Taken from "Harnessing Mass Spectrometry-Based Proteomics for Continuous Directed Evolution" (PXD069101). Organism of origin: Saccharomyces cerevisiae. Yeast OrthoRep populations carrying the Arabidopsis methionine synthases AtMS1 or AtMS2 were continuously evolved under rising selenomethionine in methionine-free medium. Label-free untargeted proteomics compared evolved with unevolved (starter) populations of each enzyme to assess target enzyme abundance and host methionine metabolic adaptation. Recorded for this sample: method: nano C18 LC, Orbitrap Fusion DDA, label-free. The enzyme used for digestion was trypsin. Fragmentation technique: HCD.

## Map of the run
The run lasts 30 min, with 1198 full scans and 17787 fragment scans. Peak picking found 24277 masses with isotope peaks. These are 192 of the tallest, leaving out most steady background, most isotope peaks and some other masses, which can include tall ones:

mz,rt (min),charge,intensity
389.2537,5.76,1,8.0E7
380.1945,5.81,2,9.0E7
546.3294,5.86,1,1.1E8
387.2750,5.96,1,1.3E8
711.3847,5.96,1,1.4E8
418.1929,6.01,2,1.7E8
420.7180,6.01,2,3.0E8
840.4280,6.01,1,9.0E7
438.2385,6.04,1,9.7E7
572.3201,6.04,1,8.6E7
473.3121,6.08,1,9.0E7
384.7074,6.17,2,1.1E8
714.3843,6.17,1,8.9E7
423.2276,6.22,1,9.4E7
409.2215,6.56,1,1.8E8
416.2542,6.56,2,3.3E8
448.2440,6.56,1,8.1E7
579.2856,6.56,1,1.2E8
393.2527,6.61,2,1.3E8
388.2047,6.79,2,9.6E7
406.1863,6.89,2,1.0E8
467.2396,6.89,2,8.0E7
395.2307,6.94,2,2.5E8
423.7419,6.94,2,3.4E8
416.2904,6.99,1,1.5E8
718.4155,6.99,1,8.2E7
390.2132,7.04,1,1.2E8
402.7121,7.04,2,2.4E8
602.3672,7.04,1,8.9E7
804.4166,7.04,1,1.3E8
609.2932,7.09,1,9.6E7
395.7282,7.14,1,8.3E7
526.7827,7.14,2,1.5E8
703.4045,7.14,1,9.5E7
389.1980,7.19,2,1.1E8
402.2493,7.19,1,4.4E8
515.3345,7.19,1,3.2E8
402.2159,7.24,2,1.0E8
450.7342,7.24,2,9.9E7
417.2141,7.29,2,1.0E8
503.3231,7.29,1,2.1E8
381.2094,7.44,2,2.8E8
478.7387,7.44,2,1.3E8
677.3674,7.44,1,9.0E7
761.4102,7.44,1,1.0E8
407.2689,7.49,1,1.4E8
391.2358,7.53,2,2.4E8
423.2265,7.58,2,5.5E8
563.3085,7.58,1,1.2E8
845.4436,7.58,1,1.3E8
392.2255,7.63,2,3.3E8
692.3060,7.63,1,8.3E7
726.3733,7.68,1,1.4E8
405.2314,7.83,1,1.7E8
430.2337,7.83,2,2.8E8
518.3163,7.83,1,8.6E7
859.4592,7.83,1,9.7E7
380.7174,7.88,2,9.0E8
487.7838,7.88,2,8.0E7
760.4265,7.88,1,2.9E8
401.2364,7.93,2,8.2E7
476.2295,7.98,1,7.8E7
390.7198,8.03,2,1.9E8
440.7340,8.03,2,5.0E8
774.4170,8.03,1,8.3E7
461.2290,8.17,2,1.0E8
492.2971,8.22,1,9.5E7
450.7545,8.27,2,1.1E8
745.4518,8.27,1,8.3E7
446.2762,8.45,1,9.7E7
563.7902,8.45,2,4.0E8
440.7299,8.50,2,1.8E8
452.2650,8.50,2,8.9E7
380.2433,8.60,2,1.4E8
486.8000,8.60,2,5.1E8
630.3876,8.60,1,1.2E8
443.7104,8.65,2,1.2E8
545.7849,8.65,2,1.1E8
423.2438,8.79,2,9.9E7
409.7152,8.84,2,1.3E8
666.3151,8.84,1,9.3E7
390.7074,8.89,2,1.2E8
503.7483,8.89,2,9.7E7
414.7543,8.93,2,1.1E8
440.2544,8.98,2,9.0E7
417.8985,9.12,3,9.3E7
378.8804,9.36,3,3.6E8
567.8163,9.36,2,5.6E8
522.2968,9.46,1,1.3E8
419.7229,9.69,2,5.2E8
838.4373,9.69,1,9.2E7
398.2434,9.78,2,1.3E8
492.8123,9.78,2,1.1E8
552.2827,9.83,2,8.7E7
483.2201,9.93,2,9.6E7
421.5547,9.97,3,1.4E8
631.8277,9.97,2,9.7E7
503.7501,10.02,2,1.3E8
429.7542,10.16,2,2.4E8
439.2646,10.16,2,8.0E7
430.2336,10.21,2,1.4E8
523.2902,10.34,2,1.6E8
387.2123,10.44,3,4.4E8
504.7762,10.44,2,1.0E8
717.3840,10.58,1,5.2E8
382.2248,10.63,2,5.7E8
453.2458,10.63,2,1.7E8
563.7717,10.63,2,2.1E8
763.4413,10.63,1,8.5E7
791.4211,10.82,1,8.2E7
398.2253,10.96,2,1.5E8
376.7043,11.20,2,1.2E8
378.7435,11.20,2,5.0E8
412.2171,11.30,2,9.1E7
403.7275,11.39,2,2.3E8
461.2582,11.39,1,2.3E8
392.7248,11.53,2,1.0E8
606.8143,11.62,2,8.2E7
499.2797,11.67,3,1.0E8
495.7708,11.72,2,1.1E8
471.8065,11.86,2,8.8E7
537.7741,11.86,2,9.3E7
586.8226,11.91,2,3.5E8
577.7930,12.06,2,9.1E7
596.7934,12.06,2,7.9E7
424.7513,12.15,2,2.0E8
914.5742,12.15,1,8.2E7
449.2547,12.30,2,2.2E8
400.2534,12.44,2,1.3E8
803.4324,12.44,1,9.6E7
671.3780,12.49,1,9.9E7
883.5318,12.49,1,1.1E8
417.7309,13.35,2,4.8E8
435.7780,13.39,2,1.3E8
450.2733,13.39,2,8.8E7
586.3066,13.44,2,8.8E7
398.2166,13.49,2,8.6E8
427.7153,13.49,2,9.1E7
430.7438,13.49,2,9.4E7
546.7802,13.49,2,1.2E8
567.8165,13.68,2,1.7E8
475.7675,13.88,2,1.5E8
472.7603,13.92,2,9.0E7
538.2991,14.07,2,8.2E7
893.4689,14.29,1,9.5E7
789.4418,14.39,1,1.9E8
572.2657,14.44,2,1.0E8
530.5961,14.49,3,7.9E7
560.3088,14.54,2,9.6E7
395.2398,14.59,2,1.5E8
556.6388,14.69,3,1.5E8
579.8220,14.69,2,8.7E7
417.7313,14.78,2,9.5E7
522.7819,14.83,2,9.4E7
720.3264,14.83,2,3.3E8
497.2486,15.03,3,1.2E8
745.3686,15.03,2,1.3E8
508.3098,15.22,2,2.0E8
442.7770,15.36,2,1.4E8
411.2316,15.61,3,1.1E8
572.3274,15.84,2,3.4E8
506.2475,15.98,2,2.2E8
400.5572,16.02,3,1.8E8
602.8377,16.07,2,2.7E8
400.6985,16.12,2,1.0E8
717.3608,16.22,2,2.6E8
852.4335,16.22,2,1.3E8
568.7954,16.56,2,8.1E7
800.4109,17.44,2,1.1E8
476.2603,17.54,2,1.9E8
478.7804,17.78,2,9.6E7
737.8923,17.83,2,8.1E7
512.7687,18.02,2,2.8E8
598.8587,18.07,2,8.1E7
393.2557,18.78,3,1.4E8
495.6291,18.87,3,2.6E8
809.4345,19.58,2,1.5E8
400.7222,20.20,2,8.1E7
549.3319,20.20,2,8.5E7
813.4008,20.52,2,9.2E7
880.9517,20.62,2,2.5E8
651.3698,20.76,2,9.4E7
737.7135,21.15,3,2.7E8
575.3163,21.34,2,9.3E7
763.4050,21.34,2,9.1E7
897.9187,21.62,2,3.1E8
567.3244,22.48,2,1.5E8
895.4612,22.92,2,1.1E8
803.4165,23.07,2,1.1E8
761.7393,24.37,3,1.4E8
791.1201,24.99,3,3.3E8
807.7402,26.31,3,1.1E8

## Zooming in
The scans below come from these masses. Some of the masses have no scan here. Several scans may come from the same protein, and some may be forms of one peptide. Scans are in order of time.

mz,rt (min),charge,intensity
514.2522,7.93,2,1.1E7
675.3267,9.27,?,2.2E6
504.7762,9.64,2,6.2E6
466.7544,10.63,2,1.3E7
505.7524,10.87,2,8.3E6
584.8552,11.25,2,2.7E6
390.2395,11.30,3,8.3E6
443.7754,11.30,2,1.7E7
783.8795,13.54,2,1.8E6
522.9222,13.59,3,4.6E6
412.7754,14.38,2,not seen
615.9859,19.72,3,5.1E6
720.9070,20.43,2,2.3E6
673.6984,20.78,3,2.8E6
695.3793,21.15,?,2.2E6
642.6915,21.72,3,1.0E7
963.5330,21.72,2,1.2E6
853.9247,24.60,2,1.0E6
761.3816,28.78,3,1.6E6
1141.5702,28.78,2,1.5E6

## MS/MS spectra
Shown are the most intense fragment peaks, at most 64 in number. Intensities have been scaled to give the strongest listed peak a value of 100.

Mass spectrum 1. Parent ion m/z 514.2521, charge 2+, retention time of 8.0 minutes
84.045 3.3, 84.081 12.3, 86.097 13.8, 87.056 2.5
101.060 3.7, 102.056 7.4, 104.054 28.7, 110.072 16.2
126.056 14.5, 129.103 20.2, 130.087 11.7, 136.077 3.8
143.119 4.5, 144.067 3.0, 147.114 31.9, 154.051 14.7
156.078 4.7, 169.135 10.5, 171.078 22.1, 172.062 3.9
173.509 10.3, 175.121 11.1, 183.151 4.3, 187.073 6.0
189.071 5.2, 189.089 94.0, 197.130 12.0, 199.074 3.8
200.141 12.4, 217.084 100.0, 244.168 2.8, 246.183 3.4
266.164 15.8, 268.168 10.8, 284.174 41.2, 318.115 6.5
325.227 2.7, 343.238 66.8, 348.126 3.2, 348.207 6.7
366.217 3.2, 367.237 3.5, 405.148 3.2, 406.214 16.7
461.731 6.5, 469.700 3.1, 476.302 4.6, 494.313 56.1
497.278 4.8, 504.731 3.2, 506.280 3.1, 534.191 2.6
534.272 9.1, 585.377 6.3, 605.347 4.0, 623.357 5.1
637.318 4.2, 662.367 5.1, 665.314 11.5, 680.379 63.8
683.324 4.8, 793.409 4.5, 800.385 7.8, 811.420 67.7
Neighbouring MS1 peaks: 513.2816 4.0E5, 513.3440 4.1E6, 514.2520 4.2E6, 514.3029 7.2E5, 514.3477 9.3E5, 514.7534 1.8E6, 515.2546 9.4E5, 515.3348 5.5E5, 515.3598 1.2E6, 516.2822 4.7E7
Candidate sequences:
1. SEMGEPIHK, 0.99
From: Fatty acid synthase subunit beta (FAS1, P07149)
Assignments: 84.05 (imm. E-H2O), 84.08 (imm. K-NH3), 86.10 (imm. L/I), 102.06 (imm. E), 104.05 (imm. M), 110.07 (imm. H), 129.10 (y1-H2O), 130.09 (y1-NH3), 147.11 (y1), 187.07 (internal GE), 189.07 (internal MG), 189.09 (a2), 199.07 (b2-H2O), 217.08 (b2), 266.16 (y2-H2O), 284.17 (y2), 318.12 (internal EMG), 348.13 (b3), 348.21 (internal PIH), 405.15 (b4), 406.21 (y7(2+)), 461.73 (y8-H2O(2+)), 476.30 (y4-H2O), 494.31 (y4), 534.19 (b5), 605.35 (y5-H2O), 623.36 (y5), 662.37 (y6-H2O), 680.38 (y6), 793.41 (y7-H2O), 811.42 (y7)

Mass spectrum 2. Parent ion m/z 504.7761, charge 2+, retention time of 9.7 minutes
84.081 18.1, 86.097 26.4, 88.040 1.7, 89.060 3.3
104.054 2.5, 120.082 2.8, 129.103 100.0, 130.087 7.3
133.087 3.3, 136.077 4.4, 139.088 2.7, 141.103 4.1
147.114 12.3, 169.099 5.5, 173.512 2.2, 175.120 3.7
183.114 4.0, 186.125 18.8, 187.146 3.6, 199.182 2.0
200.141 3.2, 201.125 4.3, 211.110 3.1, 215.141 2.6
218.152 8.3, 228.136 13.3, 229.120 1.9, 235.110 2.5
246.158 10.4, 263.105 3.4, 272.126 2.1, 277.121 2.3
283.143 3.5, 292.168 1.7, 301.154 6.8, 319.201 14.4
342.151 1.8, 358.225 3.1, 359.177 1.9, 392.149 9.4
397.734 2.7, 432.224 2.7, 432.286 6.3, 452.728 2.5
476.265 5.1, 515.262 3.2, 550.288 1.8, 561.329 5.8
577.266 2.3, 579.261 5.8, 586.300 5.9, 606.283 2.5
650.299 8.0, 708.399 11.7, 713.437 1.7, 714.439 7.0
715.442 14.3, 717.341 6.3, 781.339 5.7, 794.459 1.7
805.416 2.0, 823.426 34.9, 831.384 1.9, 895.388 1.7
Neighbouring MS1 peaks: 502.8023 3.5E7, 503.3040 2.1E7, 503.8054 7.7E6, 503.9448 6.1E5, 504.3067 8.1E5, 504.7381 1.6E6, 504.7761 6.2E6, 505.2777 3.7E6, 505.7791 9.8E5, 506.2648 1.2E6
Candidate sequences:
1. GKDFEITAK, 0.99
From: Fatty acid synthase subunit beta (FAS1, P07149)
Assignments: 84.08 (imm. K-NH3), 86.10 (imm. L/I), 88.04 (imm. D), 120.08 (imm. F), 129.10 (y1-H2O), 130.09 (y1-NH3), 147.11 (y1), 169.10 (b2-NH3), 186.13 (b2), 200.14 (y2-H2O), 201.13 (y2-NH3), 218.15 (y2), 283.14 (b3-H2O), 301.15 (b3), 319.20 (y3), 392.15 (internal DFE), 432.29 (y4), 476.27 (y8(2+)), 561.33 (y5), 577.27 (b5), 708.40 (y6), 805.42 (y7-H2O), 823.43 (y7)

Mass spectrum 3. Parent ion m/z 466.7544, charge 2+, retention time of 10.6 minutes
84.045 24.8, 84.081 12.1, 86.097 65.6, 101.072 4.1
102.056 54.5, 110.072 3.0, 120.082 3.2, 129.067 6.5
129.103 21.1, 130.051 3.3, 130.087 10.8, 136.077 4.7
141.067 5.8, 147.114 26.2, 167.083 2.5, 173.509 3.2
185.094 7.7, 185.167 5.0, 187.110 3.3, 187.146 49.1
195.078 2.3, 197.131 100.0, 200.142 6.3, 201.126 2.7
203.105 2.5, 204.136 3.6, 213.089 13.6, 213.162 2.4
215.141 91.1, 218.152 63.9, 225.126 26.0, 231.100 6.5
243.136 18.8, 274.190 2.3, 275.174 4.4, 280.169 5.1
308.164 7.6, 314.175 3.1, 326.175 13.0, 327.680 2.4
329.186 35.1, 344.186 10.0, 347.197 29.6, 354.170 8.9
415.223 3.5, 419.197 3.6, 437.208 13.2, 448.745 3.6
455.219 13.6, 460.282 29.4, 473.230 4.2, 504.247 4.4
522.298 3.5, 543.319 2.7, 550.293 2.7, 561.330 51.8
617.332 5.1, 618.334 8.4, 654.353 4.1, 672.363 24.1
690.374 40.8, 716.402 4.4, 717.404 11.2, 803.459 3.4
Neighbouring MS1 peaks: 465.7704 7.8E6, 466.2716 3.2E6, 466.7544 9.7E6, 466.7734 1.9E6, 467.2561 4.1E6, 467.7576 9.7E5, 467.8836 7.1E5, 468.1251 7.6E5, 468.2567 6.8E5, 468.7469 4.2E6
Candidate sequences:
1. ELETLEAK, 0.99
From: Adenylosuccinate synthetase (ADE12, P80210)
Assignments: 84.05 (imm. E-H2O), 84.08 (imm. K-NH3), 86.10 (imm. L/I), 102.06 (a1), 129.10 (y1-H2O), 130.09 (y1-NH3), 147.11 (y1), 200.14 (y2-H2O), 201.13 (y2-NH3), 203.11 (internal ET-CO), 213.09 (internal ET-H2O), 215.14 (a2), 218.15 (y2), 225.13 (b2-H2O), 231.10 (internal ET), 243.14 (b2), 314.18 (internal LEA), 329.19 (y3-H2O), 344.19 (a3), 347.20 (y3), 354.17 (b3-H2O), 415.22 (internal TLEA), 455.22 (b4-H2O), 460.28 (y4), 473.23 (b4), 543.32 (y5-H2O), 561.33 (y5), 672.36 (y6-H2O), 690.37 (y6), 803.46 (y7)

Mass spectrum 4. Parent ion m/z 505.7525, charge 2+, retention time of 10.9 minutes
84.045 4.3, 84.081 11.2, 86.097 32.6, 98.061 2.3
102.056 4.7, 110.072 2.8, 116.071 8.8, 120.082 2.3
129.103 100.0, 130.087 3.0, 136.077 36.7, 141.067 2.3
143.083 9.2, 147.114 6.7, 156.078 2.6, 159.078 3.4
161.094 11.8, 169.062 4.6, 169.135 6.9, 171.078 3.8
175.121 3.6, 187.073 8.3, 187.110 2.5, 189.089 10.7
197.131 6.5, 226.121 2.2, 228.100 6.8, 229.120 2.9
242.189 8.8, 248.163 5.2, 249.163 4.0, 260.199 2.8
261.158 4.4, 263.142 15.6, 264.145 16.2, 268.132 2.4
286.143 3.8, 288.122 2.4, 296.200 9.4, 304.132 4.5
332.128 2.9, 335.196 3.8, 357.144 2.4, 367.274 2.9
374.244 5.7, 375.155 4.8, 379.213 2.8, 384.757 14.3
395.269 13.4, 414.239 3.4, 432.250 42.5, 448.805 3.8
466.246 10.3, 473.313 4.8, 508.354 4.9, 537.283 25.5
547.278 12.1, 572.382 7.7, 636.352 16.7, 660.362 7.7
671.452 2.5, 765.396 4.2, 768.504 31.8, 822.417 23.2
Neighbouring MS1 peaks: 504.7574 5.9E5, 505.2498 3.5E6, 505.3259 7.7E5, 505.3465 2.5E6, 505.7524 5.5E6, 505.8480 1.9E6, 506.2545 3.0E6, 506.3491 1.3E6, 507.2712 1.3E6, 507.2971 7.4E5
Candidate sequences:
1. STGEVASFGR, 0.99
From: Carbamoyl phosphate synthase arginine-specific large chain (CPA2, P03965)
Assignments: 84.05 (imm. E-H2O), 102.06 (imm. E), 120.08 (imm. F), 161.09 (a2), 171.08 (b2-H2O), 175.12 (y1), 189.09 (b2), 228.10 (b3-H2O), 268.13 (internal GEV-H2O), 286.14 (internal GEV), 288.12 (internal TGE), 357.14 (b4-H2O), 375.16 (b4), 379.21 (y3), 466.25 (y4), 537.28 (y5), 636.35 (y6), 765.40 (y7), 822.42 (y8)

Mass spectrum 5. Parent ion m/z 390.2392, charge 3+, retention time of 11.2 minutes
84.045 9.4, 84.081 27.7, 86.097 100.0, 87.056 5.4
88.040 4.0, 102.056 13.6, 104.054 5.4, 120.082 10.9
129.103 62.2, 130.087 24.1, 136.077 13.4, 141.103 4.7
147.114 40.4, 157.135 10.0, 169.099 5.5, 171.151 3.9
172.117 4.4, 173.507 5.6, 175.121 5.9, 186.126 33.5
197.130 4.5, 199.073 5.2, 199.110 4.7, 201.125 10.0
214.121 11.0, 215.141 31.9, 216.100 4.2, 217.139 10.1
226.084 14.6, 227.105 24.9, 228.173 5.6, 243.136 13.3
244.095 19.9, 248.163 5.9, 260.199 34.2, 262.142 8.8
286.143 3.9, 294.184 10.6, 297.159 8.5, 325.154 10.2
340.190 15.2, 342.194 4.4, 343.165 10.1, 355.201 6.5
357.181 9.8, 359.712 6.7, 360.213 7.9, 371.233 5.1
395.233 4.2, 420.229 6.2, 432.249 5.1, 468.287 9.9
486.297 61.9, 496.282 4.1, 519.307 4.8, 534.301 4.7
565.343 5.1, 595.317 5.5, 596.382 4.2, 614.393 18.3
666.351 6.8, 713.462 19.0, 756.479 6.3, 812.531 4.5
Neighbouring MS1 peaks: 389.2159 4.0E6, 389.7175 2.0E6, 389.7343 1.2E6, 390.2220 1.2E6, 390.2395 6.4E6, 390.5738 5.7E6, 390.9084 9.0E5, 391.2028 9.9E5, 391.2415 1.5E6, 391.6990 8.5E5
Candidate sequences:
1. LENVVKPEIK, 0.99
From: ATP synthase subunit 5, mitochondrial (ATP5, P09457)
Assignments: 84.05 (imm. E-H2O), 84.08 (imm. K-NH3), 86.10 (imm. L/I), 87.06 (imm. N), 102.06 (imm. E), 129.10 (y1-H2O), 130.09 (y1-NH3), 147.11 (y1), 186.13 (internal NV-CO), 199.11 (internal PE-CO), 214.12 (internal NV), 215.14 (a2), 216.10 (internal EN-CO), 226.08 (internal EN-H2O), 227.11 (internal PE), 228.17 (internal VK), 243.14 (b2), 244.10 (internal EN), 260.20 (y2), 325.15 (internal ENV-H2O), 340.19 (internal PEI), 343.17 (internal ENV), 355.20 (internal KPE), 357.18 (b3), 371.23 (y3-H2O), 468.29 (y4-H2O), 486.30 (y4), 519.31 (y9-H2O(2+)), 596.38 (y5-H2O), 614.39 (y5), 713.46 (y6), 812.53 (y7)

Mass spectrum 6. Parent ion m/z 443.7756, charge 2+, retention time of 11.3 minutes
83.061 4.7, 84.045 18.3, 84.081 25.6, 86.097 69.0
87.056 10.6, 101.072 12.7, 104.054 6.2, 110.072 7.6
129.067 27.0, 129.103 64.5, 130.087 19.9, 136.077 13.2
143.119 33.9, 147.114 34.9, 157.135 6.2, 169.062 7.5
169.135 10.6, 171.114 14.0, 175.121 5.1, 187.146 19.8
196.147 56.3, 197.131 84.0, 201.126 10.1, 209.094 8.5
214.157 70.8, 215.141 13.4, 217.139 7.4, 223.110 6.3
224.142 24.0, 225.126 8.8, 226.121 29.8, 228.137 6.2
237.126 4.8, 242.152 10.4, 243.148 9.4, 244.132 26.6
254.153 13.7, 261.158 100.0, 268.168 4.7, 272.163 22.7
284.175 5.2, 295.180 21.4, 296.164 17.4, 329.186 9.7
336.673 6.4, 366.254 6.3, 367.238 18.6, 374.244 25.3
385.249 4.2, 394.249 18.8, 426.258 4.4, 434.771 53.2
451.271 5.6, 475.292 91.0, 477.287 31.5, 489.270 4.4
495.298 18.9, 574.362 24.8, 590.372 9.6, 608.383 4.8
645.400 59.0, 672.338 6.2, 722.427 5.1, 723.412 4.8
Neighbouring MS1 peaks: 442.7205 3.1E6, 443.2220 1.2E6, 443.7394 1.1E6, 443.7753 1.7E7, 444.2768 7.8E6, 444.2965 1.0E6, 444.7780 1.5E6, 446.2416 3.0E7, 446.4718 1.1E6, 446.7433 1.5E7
Candidate sequences:
1. QIAVTINK, 0.99
From: Carbamoyl phosphate synthase arginine-specific large chain (CPA2, P03965)
Assignments: 84.05 (imm. Q-NH3), 84.08 (imm. K-NH3), 86.10 (imm. L/I), 87.06 (imm. N), 101.07 (a1), 129.10 (y1-H2O), 130.09 (y1-NH3), 143.12 (internal AV-CO), 147.11 (y1), 171.11 (internal AV), 187.15 (internal TI-CO), 197.13 (internal TI-H2O), 201.13 (internal VT), 214.16 (a2), 215.14 (internal TI), 224.14 (b2-H2O), 225.13 (b2-NH3), 228.14 (internal IN), 242.15 (b2), 243.15 (y2-H2O), 244.13 (y2-NH3), 254.15 (internal AVT-H2O), 261.16 (y2), 272.16 (internal AVT), 295.18 (b3-H2O), 296.16 (b3-NH3), 329.19 (internal TIN), 374.24 (y3), 385.25 (internal IAVT), 394.25 (b4-H2O), 434.77 (precursor-H2O(2+)), 475.29 (y4), 495.30 (b5-H2O), 574.36 (y5), 608.38 (b6-H2O), 645.40 (y6), 722.43 (b7-H2O), 723.41 (b7-NH3)

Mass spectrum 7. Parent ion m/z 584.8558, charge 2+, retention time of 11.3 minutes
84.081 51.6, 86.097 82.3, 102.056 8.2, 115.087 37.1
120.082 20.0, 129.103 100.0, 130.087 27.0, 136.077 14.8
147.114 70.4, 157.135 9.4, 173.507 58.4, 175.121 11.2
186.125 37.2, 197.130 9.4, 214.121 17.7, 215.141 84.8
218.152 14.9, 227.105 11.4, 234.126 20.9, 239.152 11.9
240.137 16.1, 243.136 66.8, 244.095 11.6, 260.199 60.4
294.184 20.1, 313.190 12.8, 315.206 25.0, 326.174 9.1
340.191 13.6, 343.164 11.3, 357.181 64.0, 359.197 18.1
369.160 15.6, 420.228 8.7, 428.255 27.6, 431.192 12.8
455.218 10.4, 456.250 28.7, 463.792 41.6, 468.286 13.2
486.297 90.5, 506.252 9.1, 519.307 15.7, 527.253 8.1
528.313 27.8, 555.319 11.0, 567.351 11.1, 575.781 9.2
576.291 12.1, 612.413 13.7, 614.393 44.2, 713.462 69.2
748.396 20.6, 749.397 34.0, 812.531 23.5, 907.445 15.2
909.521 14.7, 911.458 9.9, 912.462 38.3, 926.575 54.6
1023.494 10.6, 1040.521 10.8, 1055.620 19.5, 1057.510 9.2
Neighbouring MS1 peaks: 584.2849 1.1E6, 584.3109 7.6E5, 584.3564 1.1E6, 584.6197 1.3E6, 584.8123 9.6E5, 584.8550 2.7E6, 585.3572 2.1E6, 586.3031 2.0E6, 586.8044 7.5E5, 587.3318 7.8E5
Same neutral mass as scan 5, in a different charge state and at about the same time. Recurring here: scan 5's b2, b3, y1, y2, y4, y5, y6 and y7.
Candidate sequences:
1. LENVVKPEIK, 0.99
From: ATP synthase subunit 5, mitochondrial (ATP5, P09457)
Assignments: 84.08 (imm. K-NH3), 86.10 (imm. L/I), 102.06 (imm. E), 129.10 (y1-H2O), 130.09 (y1-NH3), 147.11 (y1), 186.13 (internal NV-CO), 214.12 (internal NV), 215.14 (a2), 227.11 (internal PE), 243.14 (b2), 244.10 (internal EN), 260.20 (y2), 313.19 (internal NVV), 340.19 (internal PEI), 343.16 (internal ENV), 357.18 (b3), 428.26 (a4), 456.25 (b4), 463.79 (y8(2+)), 468.29 (y4-H2O), 486.30 (y4), 519.31 (y9-H2O(2+)), 528.31 (y9(2+)), 555.32 (b5), 614.39 (y5), 713.46 (y6), 812.53 (y7), 909.52 (b8), 926.58 (y8), 1055.62 (y9)

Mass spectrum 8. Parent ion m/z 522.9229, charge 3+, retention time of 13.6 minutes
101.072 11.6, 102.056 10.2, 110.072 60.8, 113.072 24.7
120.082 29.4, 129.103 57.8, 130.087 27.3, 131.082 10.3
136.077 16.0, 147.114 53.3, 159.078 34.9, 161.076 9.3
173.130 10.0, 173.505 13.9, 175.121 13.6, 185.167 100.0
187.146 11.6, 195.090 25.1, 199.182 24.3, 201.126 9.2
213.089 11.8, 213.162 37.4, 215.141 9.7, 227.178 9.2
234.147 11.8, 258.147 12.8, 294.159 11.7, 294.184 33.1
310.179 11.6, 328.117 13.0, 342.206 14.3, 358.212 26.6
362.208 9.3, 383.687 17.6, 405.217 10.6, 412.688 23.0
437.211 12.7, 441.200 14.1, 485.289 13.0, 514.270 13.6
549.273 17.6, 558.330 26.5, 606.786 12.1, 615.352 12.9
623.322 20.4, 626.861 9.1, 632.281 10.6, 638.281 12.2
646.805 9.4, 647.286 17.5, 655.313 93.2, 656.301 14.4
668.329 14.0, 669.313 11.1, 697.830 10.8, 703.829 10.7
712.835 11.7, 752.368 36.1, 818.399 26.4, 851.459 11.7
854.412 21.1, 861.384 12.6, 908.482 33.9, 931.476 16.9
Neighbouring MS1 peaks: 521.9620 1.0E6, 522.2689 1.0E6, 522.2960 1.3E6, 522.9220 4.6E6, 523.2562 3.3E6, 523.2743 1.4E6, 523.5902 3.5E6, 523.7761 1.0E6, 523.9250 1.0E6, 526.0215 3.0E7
Candidate sequences:
1. TGVPDDKWEQTYK, 0.99
From: Fatty acid synthase subunit beta (FAS1, P07149)
Assignments: 101.07 (imm. Q), 102.06 (imm. E), 129.10 (y1-H2O), 130.09 (y1-NH3), 131.08 (a2), 136.08 (imm. Y), 147.11 (y1), 159.08 (b2), 258.15 (b3), 310.18 (y2), 328.12 (internal PDD), 437.21 (y10(3+)), 549.27 (y8(2+)), 606.79 (y9(2+)), 646.81 (y10-NH3(2+)), 655.31 (y10(2+)), 668.33 (y5), 854.41 (y6)

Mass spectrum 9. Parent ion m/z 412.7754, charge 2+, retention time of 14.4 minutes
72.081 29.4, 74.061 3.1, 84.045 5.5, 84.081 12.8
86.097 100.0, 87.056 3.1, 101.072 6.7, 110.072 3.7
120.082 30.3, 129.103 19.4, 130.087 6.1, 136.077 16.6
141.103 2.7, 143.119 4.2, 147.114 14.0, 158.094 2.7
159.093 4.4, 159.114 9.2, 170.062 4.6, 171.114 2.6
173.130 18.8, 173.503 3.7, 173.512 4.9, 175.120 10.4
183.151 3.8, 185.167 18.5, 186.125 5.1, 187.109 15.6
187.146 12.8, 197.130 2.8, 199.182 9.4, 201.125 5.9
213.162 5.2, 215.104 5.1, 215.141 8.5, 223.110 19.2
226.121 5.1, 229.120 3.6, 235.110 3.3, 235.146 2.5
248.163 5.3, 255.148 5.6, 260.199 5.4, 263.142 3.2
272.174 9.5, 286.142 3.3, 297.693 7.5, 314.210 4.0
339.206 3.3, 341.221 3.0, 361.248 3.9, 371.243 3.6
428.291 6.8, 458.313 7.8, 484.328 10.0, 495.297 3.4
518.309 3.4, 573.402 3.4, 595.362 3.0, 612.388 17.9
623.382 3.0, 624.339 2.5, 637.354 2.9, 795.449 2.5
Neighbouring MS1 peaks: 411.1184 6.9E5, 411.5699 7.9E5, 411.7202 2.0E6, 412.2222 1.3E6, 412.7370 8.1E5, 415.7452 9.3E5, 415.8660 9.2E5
Candidate sequences:
1. LVQLVPR, 0.99
From: Putative guanine nucleotide-exchange factor SED4 (SED4, P25365)
Assignments: 72.08 (imm. V), 84.05 (imm. Q-NH3), 86.10 (imm. L/I), 101.07 (imm. Q), 158.09 (y1-NH3), 175.12 (y1), 185.17 (a2), 213.16 (b2), 255.15 (y2-NH3), 272.17 (y2), 341.22 (b3), 371.24 (y3), 484.33 (y4), 595.36 (y5-NH3), 612.39 (y5)

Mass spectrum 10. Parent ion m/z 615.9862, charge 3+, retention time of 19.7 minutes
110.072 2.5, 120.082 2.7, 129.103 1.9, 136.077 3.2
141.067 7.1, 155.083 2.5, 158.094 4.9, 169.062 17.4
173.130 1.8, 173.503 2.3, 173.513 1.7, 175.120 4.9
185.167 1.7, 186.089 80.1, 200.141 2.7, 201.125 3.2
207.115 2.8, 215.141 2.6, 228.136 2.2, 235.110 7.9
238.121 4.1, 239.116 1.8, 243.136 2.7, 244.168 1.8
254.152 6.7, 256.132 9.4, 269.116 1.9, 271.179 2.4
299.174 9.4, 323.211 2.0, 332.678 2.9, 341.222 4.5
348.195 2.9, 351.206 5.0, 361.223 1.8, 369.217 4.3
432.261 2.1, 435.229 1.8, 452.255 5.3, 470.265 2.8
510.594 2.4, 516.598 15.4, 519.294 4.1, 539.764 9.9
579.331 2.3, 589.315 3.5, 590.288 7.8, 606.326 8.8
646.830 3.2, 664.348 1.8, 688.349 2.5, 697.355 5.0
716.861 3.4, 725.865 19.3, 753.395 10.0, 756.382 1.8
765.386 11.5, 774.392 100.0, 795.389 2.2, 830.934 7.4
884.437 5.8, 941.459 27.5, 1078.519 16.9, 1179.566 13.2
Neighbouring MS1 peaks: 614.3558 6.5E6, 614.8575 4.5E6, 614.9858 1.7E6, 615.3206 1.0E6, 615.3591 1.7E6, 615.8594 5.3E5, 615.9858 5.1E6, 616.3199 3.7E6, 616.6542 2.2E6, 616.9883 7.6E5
Candidate sequences:
1. ANLPGTITHGMFSSASVR, 0.99
From: Fatty acid synthase subunit beta (FAS1, P07149)
Assignments: 110.07 (imm. H), 120.08 (imm. F), 155.08 (internal PG), 158.09 (a2), 169.06 (b2-NH3), 175.12 (y1), 186.09 (b2), 200.14 (internal NL-CO), 207.12 (internal FS-CO), 215.14 (internal TI), 228.14 (internal NL), 235.11 (internal FS), 238.12 (internal PGT-H2O), 239.12 (internal TH), 256.13 (internal PGT), 271.18 (a3), 299.17 (b3), 361.22 (y3), 369.22 (internal LPGT), 432.26 (y4), 470.27 (internal PGTIT), 516.60 (y15(3+)), 519.29 (y5), 539.76 (y10(2+)), 590.29 (y11(2+)), 606.33 (y6), 646.83 (y12(2+)), 688.35 (y13-H2O(2+)), 697.36 (y13(2+)), 716.86 (y14-H2O(2+)), 725.87 (y14(2+)), 753.40 (y7), 765.39 (y15-H2O(2+)), 774.39 (y15(2+)), 830.93 (y16(2+)), 884.44 (y8), 941.46 (y9), 1078.52 (y10), 1179.57 (y11)

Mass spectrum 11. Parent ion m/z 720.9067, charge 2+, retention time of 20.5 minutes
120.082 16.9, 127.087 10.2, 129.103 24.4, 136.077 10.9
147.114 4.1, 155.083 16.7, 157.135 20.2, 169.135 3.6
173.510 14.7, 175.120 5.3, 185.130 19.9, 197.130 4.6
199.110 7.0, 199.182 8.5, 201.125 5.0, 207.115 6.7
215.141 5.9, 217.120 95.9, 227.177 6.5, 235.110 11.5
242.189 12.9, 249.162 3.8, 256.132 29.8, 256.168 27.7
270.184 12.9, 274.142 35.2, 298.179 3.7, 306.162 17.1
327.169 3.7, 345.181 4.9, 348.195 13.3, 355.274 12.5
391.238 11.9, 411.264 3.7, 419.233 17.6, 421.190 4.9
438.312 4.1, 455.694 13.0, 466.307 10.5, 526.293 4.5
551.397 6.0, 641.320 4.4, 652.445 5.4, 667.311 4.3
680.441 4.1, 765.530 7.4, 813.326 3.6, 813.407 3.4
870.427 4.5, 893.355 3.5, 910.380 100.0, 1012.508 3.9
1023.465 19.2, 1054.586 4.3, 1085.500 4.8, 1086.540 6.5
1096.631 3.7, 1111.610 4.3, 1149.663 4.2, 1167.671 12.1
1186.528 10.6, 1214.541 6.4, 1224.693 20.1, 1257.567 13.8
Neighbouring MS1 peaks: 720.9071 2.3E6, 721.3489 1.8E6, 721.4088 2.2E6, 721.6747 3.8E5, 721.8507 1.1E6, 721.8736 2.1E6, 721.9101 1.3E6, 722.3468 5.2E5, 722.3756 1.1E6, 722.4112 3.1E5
Candidate sequences:
1. IALLDIQDITQPT, 0.55
2. none of these, 0.45
From: Elongator complex protein 1 (IKI3, Q06706), if the peptide is right
Assignments: 157.14 (a2), 185.13 (b2), 199.11 (y2-H2O), 217.12 (y2), 327.17 (y3-H2O), 345.18 (y3), 1012.51 (y9-H2O), 1096.63 (b10), 1224.69 (b11)

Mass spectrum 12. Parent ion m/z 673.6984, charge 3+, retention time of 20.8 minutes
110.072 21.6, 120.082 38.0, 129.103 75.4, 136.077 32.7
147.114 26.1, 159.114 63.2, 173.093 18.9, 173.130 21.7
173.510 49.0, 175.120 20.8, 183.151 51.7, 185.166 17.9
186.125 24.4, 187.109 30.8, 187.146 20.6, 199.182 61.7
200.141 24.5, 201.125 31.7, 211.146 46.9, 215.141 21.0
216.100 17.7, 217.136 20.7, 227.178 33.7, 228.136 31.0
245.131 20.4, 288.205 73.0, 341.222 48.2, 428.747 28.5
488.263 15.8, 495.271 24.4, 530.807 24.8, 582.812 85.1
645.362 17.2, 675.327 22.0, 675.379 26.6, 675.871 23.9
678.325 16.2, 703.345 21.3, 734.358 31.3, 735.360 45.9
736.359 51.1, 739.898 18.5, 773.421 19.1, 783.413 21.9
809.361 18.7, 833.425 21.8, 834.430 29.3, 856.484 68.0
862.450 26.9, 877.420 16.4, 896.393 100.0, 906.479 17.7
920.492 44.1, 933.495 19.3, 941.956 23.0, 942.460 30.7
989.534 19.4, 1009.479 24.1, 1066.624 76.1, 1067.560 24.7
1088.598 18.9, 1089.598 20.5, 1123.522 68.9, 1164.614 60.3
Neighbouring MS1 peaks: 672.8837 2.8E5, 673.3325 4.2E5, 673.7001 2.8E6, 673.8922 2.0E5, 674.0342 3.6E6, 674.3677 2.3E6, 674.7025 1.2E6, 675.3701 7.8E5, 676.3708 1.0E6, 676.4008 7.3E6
Candidate sequences:
1. NLEVGRLLNISMTMDSPK via the M+1 peak, 0.75
2. none of these, 0.25
From: Intermembrane lipid transfer protein VPS13 (VPS13, Q07878), if the peptide is right
Assignments: 129.10 (y1-H2O), 147.11 (y1), 200.14 (a2), 228.14 (b2), 678.33 (y6), 809.36 (y7), 896.39 (y8), 1009.48 (y9), 1123.52 (y10)

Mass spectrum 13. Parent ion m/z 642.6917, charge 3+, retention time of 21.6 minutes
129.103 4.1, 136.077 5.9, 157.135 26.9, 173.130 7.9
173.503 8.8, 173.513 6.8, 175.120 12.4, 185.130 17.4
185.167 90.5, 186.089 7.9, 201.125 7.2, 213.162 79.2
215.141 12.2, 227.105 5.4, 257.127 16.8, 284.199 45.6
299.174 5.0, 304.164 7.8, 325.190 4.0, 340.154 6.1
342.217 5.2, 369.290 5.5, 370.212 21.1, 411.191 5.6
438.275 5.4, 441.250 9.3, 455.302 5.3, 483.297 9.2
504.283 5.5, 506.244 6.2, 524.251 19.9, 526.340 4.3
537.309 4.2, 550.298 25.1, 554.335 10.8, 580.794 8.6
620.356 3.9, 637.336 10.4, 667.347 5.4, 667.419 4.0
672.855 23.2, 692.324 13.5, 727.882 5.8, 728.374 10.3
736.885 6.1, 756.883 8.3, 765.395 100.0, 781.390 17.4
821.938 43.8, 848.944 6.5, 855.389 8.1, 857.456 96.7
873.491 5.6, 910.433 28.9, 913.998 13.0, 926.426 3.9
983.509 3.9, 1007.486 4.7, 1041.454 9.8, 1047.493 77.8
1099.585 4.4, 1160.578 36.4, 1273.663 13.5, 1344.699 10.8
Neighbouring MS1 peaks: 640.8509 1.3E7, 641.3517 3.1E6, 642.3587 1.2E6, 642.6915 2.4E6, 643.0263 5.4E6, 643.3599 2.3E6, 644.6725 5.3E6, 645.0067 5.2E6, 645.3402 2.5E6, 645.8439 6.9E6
Candidate sequences:
1. VLAIGQALIHENYTVER, 0.99
From: Carbamoyl phosphate synthase arginine-specific large chain (CPA2, P03965)
Assignments: 136.08 (imm. Y), 157.14 (internal LA-CO), 173.13 (internal TV-CO), 175.12 (y1), 185.13 (internal LA), 185.17 (a2), 186.09 (internal GQ), 201.13 (internal TV), 213.16 (b2), 257.13 (internal GQA), 284.20 (b3), 299.17 (internal IGQ), 304.16 (y2), 370.21 (internal AIGQ), 504.28 (y4), 524.25 (y8(2+)), 580.79 (y9(2+)), 637.34 (y10(2+)), 667.35 (y5), 672.86 (y11(2+)), 727.88 (y12-H2O(2+)), 728.37 (y12-NH3(2+)), 736.89 (y12(2+)), 756.88 (y13-NH3(2+)), 765.40 (y13(2+)), 781.39 (y6), 821.94 (y14(2+)), 848.94 (y15-NH3(2+)), 857.46 (y15(2+)), 910.43 (y7), 914.00 (y16(2+)), 1047.49 (y8), 1160.58 (y9), 1273.66 (y10), 1344.70 (y11)
Apparently also in the isolation window: ELDAYWAEMR (2+, m/z 642.30): 506.24 (y4), 692.32 (y5), 855.39 (y6), 926.43 (y7), 1041.45 (y8)

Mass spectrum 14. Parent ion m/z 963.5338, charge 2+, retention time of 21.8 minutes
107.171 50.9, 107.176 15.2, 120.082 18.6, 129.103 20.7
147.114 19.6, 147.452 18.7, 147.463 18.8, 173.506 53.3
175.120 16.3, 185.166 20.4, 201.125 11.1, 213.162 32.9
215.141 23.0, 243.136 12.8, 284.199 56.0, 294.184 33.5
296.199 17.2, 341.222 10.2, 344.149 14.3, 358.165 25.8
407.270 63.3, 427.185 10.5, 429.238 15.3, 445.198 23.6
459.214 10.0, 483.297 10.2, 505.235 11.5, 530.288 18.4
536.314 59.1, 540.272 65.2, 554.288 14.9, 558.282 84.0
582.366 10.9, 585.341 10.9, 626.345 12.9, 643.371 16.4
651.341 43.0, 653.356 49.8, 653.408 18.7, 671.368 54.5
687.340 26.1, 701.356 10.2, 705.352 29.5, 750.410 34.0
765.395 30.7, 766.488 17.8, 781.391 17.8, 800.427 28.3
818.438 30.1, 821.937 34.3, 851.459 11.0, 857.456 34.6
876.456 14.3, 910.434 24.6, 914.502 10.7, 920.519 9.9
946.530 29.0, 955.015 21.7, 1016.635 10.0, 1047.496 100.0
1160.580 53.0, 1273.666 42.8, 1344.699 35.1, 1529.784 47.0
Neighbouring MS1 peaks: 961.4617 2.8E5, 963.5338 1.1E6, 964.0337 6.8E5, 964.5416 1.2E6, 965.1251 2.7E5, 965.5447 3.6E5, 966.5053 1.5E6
The same neutral mass as scan 13, at another charge and at about the same time. The peaks in common include scan 13's y7, y8, y9, y10, y11, y13(2+), y14(2+) and y15(2+).
Candidate sequences:
1. VLAIGQALIHENYTVER, 0.99
From: Carbamoyl phosphate synthase arginine-specific large chain (CPA2, P03965)
Assignments: 175.12 (y1), 185.17 (a2), 213.16 (b2), 284.20 (b3), 582.37 (b6), 653.41 (b7), 765.40 (y13(2+)), 766.49 (b8), 781.39 (y6), 821.94 (y14(2+)), 857.46 (y15(2+)), 910.43 (y7), 955.02 (precursor-NH3(2+)), 1016.64 (b10), 1047.50 (y8), 1160.58 (y9), 1273.67 (y10), 1344.70 (y11), 1529.78 (y13)

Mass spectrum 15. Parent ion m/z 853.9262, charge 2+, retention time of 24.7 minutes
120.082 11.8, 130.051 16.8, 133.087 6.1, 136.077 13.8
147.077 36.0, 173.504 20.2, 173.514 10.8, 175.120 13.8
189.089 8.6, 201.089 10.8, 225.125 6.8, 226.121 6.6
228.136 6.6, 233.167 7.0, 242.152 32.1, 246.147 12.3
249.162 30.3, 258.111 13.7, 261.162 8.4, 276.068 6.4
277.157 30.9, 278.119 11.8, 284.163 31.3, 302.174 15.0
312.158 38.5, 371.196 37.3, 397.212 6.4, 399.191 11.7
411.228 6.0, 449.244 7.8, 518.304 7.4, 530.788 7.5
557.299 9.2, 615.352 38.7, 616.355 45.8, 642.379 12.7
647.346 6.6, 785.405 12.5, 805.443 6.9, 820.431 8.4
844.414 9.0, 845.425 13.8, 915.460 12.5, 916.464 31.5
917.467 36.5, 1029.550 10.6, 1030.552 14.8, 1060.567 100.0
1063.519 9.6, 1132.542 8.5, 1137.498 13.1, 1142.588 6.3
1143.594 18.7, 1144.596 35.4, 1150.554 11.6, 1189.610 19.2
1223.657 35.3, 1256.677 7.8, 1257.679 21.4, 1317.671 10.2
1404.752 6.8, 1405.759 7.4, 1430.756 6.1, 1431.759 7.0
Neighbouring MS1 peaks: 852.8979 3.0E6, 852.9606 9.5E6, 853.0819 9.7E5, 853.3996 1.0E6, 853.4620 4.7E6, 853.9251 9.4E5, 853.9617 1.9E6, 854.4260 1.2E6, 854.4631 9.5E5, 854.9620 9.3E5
Candidate sequences:
1. IPAVEYFGGESPVDVQ, 0.85
2. none of these, 0.15
From: Fatty acid synthase subunit beta (FAS1, P07149)
Assignments: 120.08 (imm. F), 130.05 (y1-NH3), 136.08 (imm. Y), 147.08 (y1), 228.14 (y2-H2O), 246.15 (y2), 557.30 (y5), 820.43 (b7), 916.46 (b9-H2O), 917.47 (b9-H2O+i), 1063.52 (b10), 1132.54 (b11-H2O), 1150.55 (b11)

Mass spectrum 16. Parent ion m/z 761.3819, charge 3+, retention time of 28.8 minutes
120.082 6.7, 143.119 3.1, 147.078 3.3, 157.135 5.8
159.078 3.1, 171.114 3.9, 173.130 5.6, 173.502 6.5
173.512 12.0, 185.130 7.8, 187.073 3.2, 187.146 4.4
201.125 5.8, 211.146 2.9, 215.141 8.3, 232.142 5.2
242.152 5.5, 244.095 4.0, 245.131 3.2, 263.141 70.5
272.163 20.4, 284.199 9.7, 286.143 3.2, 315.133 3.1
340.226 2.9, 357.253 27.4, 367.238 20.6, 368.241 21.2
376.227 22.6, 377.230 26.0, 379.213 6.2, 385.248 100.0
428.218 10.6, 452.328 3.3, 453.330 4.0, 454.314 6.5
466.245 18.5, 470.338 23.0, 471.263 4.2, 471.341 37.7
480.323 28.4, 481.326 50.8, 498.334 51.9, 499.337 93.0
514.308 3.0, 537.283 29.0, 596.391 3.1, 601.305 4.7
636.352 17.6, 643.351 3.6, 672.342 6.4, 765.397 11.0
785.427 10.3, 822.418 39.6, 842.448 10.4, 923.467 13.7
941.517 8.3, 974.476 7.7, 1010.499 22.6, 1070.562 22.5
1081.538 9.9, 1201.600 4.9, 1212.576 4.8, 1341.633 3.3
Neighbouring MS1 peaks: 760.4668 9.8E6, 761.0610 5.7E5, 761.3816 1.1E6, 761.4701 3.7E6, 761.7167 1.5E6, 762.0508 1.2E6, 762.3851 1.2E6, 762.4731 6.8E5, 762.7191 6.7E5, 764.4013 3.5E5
Compared with scan 4, the neutral mass is about 1271.63 Da heavier. Shared peaks include that scan's y3, y4, y5, y6, y7 and y8.
Candidate sequences:
1. LAGADPFLGVEMASTGEVASFGR, 0.99
From: Carbamoyl phosphate synthase arginine-specific large chain (CPA2, P03965)
Assignments: 120.08 (imm. F), 157.14 (a2), 185.13 (b2), 232.14 (y2), 242.15 (b3), 244.10 (internal GAD), 286.14 (internal GVE), 315.13 (internal AGAD), 379.21 (y3), 428.22 (b5), 466.25 (y4), 514.31 (internal PFLGV), 537.28 (y5), 636.35 (y6), 643.35 (internal PFLGVE), 672.34 (b7), 765.40 (y7), 785.43 (b8), 822.42 (y8), 842.45 (b9), 923.47 (y9), 941.52 (b10), 1010.50 (y10), 1070.56 (b11), 1081.54 (y11), 1201.60 (b12), 1212.58 (y12), 1341.63 (y13)

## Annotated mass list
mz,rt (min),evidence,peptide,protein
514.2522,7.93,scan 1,SEMGEPIHK,FAS1
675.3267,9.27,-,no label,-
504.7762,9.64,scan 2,GKDFEITAK,FAS1
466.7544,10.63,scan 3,ELETLEAK,ADE12
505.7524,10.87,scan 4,STGEVASFGR,CPA2
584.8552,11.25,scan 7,LENVVKPEIK,ATP5
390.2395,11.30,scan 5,LENVVKPEIK,ATP5
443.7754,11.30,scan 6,QIAVTINK,CPA2
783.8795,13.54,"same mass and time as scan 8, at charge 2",TGVPDDKWEQTYK,FAS1
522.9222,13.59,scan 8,TGVPDDKWEQTYK,FAS1
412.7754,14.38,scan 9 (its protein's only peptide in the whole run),LVQLVPR,SED4 (rests on one peptide)
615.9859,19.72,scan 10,ANLPGTITHGMFSSASVR,FAS1
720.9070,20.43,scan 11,IALLDIQDITQPT (uncertain),"IKI3, if the peptide is right"
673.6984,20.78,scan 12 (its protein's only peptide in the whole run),NLEVGRLLNISMTMDSPK via the M+1 peak (uncertain),"VPS13, if the peptide is right (rests on one peptide)"
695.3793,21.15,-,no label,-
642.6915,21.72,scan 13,VLAIGQALIHENYTVER,CPA2
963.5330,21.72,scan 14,VLAIGQALIHENYTVER,CPA2
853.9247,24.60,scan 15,IPAVEYFGGESPVDVQ,FAS1
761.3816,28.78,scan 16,LAGADPFLGVEMASTGEVASFGR,CPA2
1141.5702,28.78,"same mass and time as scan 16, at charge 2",LAGADPFLGVEMASTGEVASFGR,CPA2

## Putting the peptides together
- Scans 1, 2, 8, 10 and 15: 5 peptides of Fatty acid synthase subunit beta (FAS1, P07149). These scans cover residues 825-837, 848-856, 1097-1112, 1287-1295 and 1573-1590 of its 2051 residues.
- Scans 4, 6, 13, 14 and 16: 4 peptides of Carbamoyl phosphate synthase arginine-specific large chain (CPA2, P03965). These scans cover residues 448-464, 515-522 and 922-944 of its 1118 residues.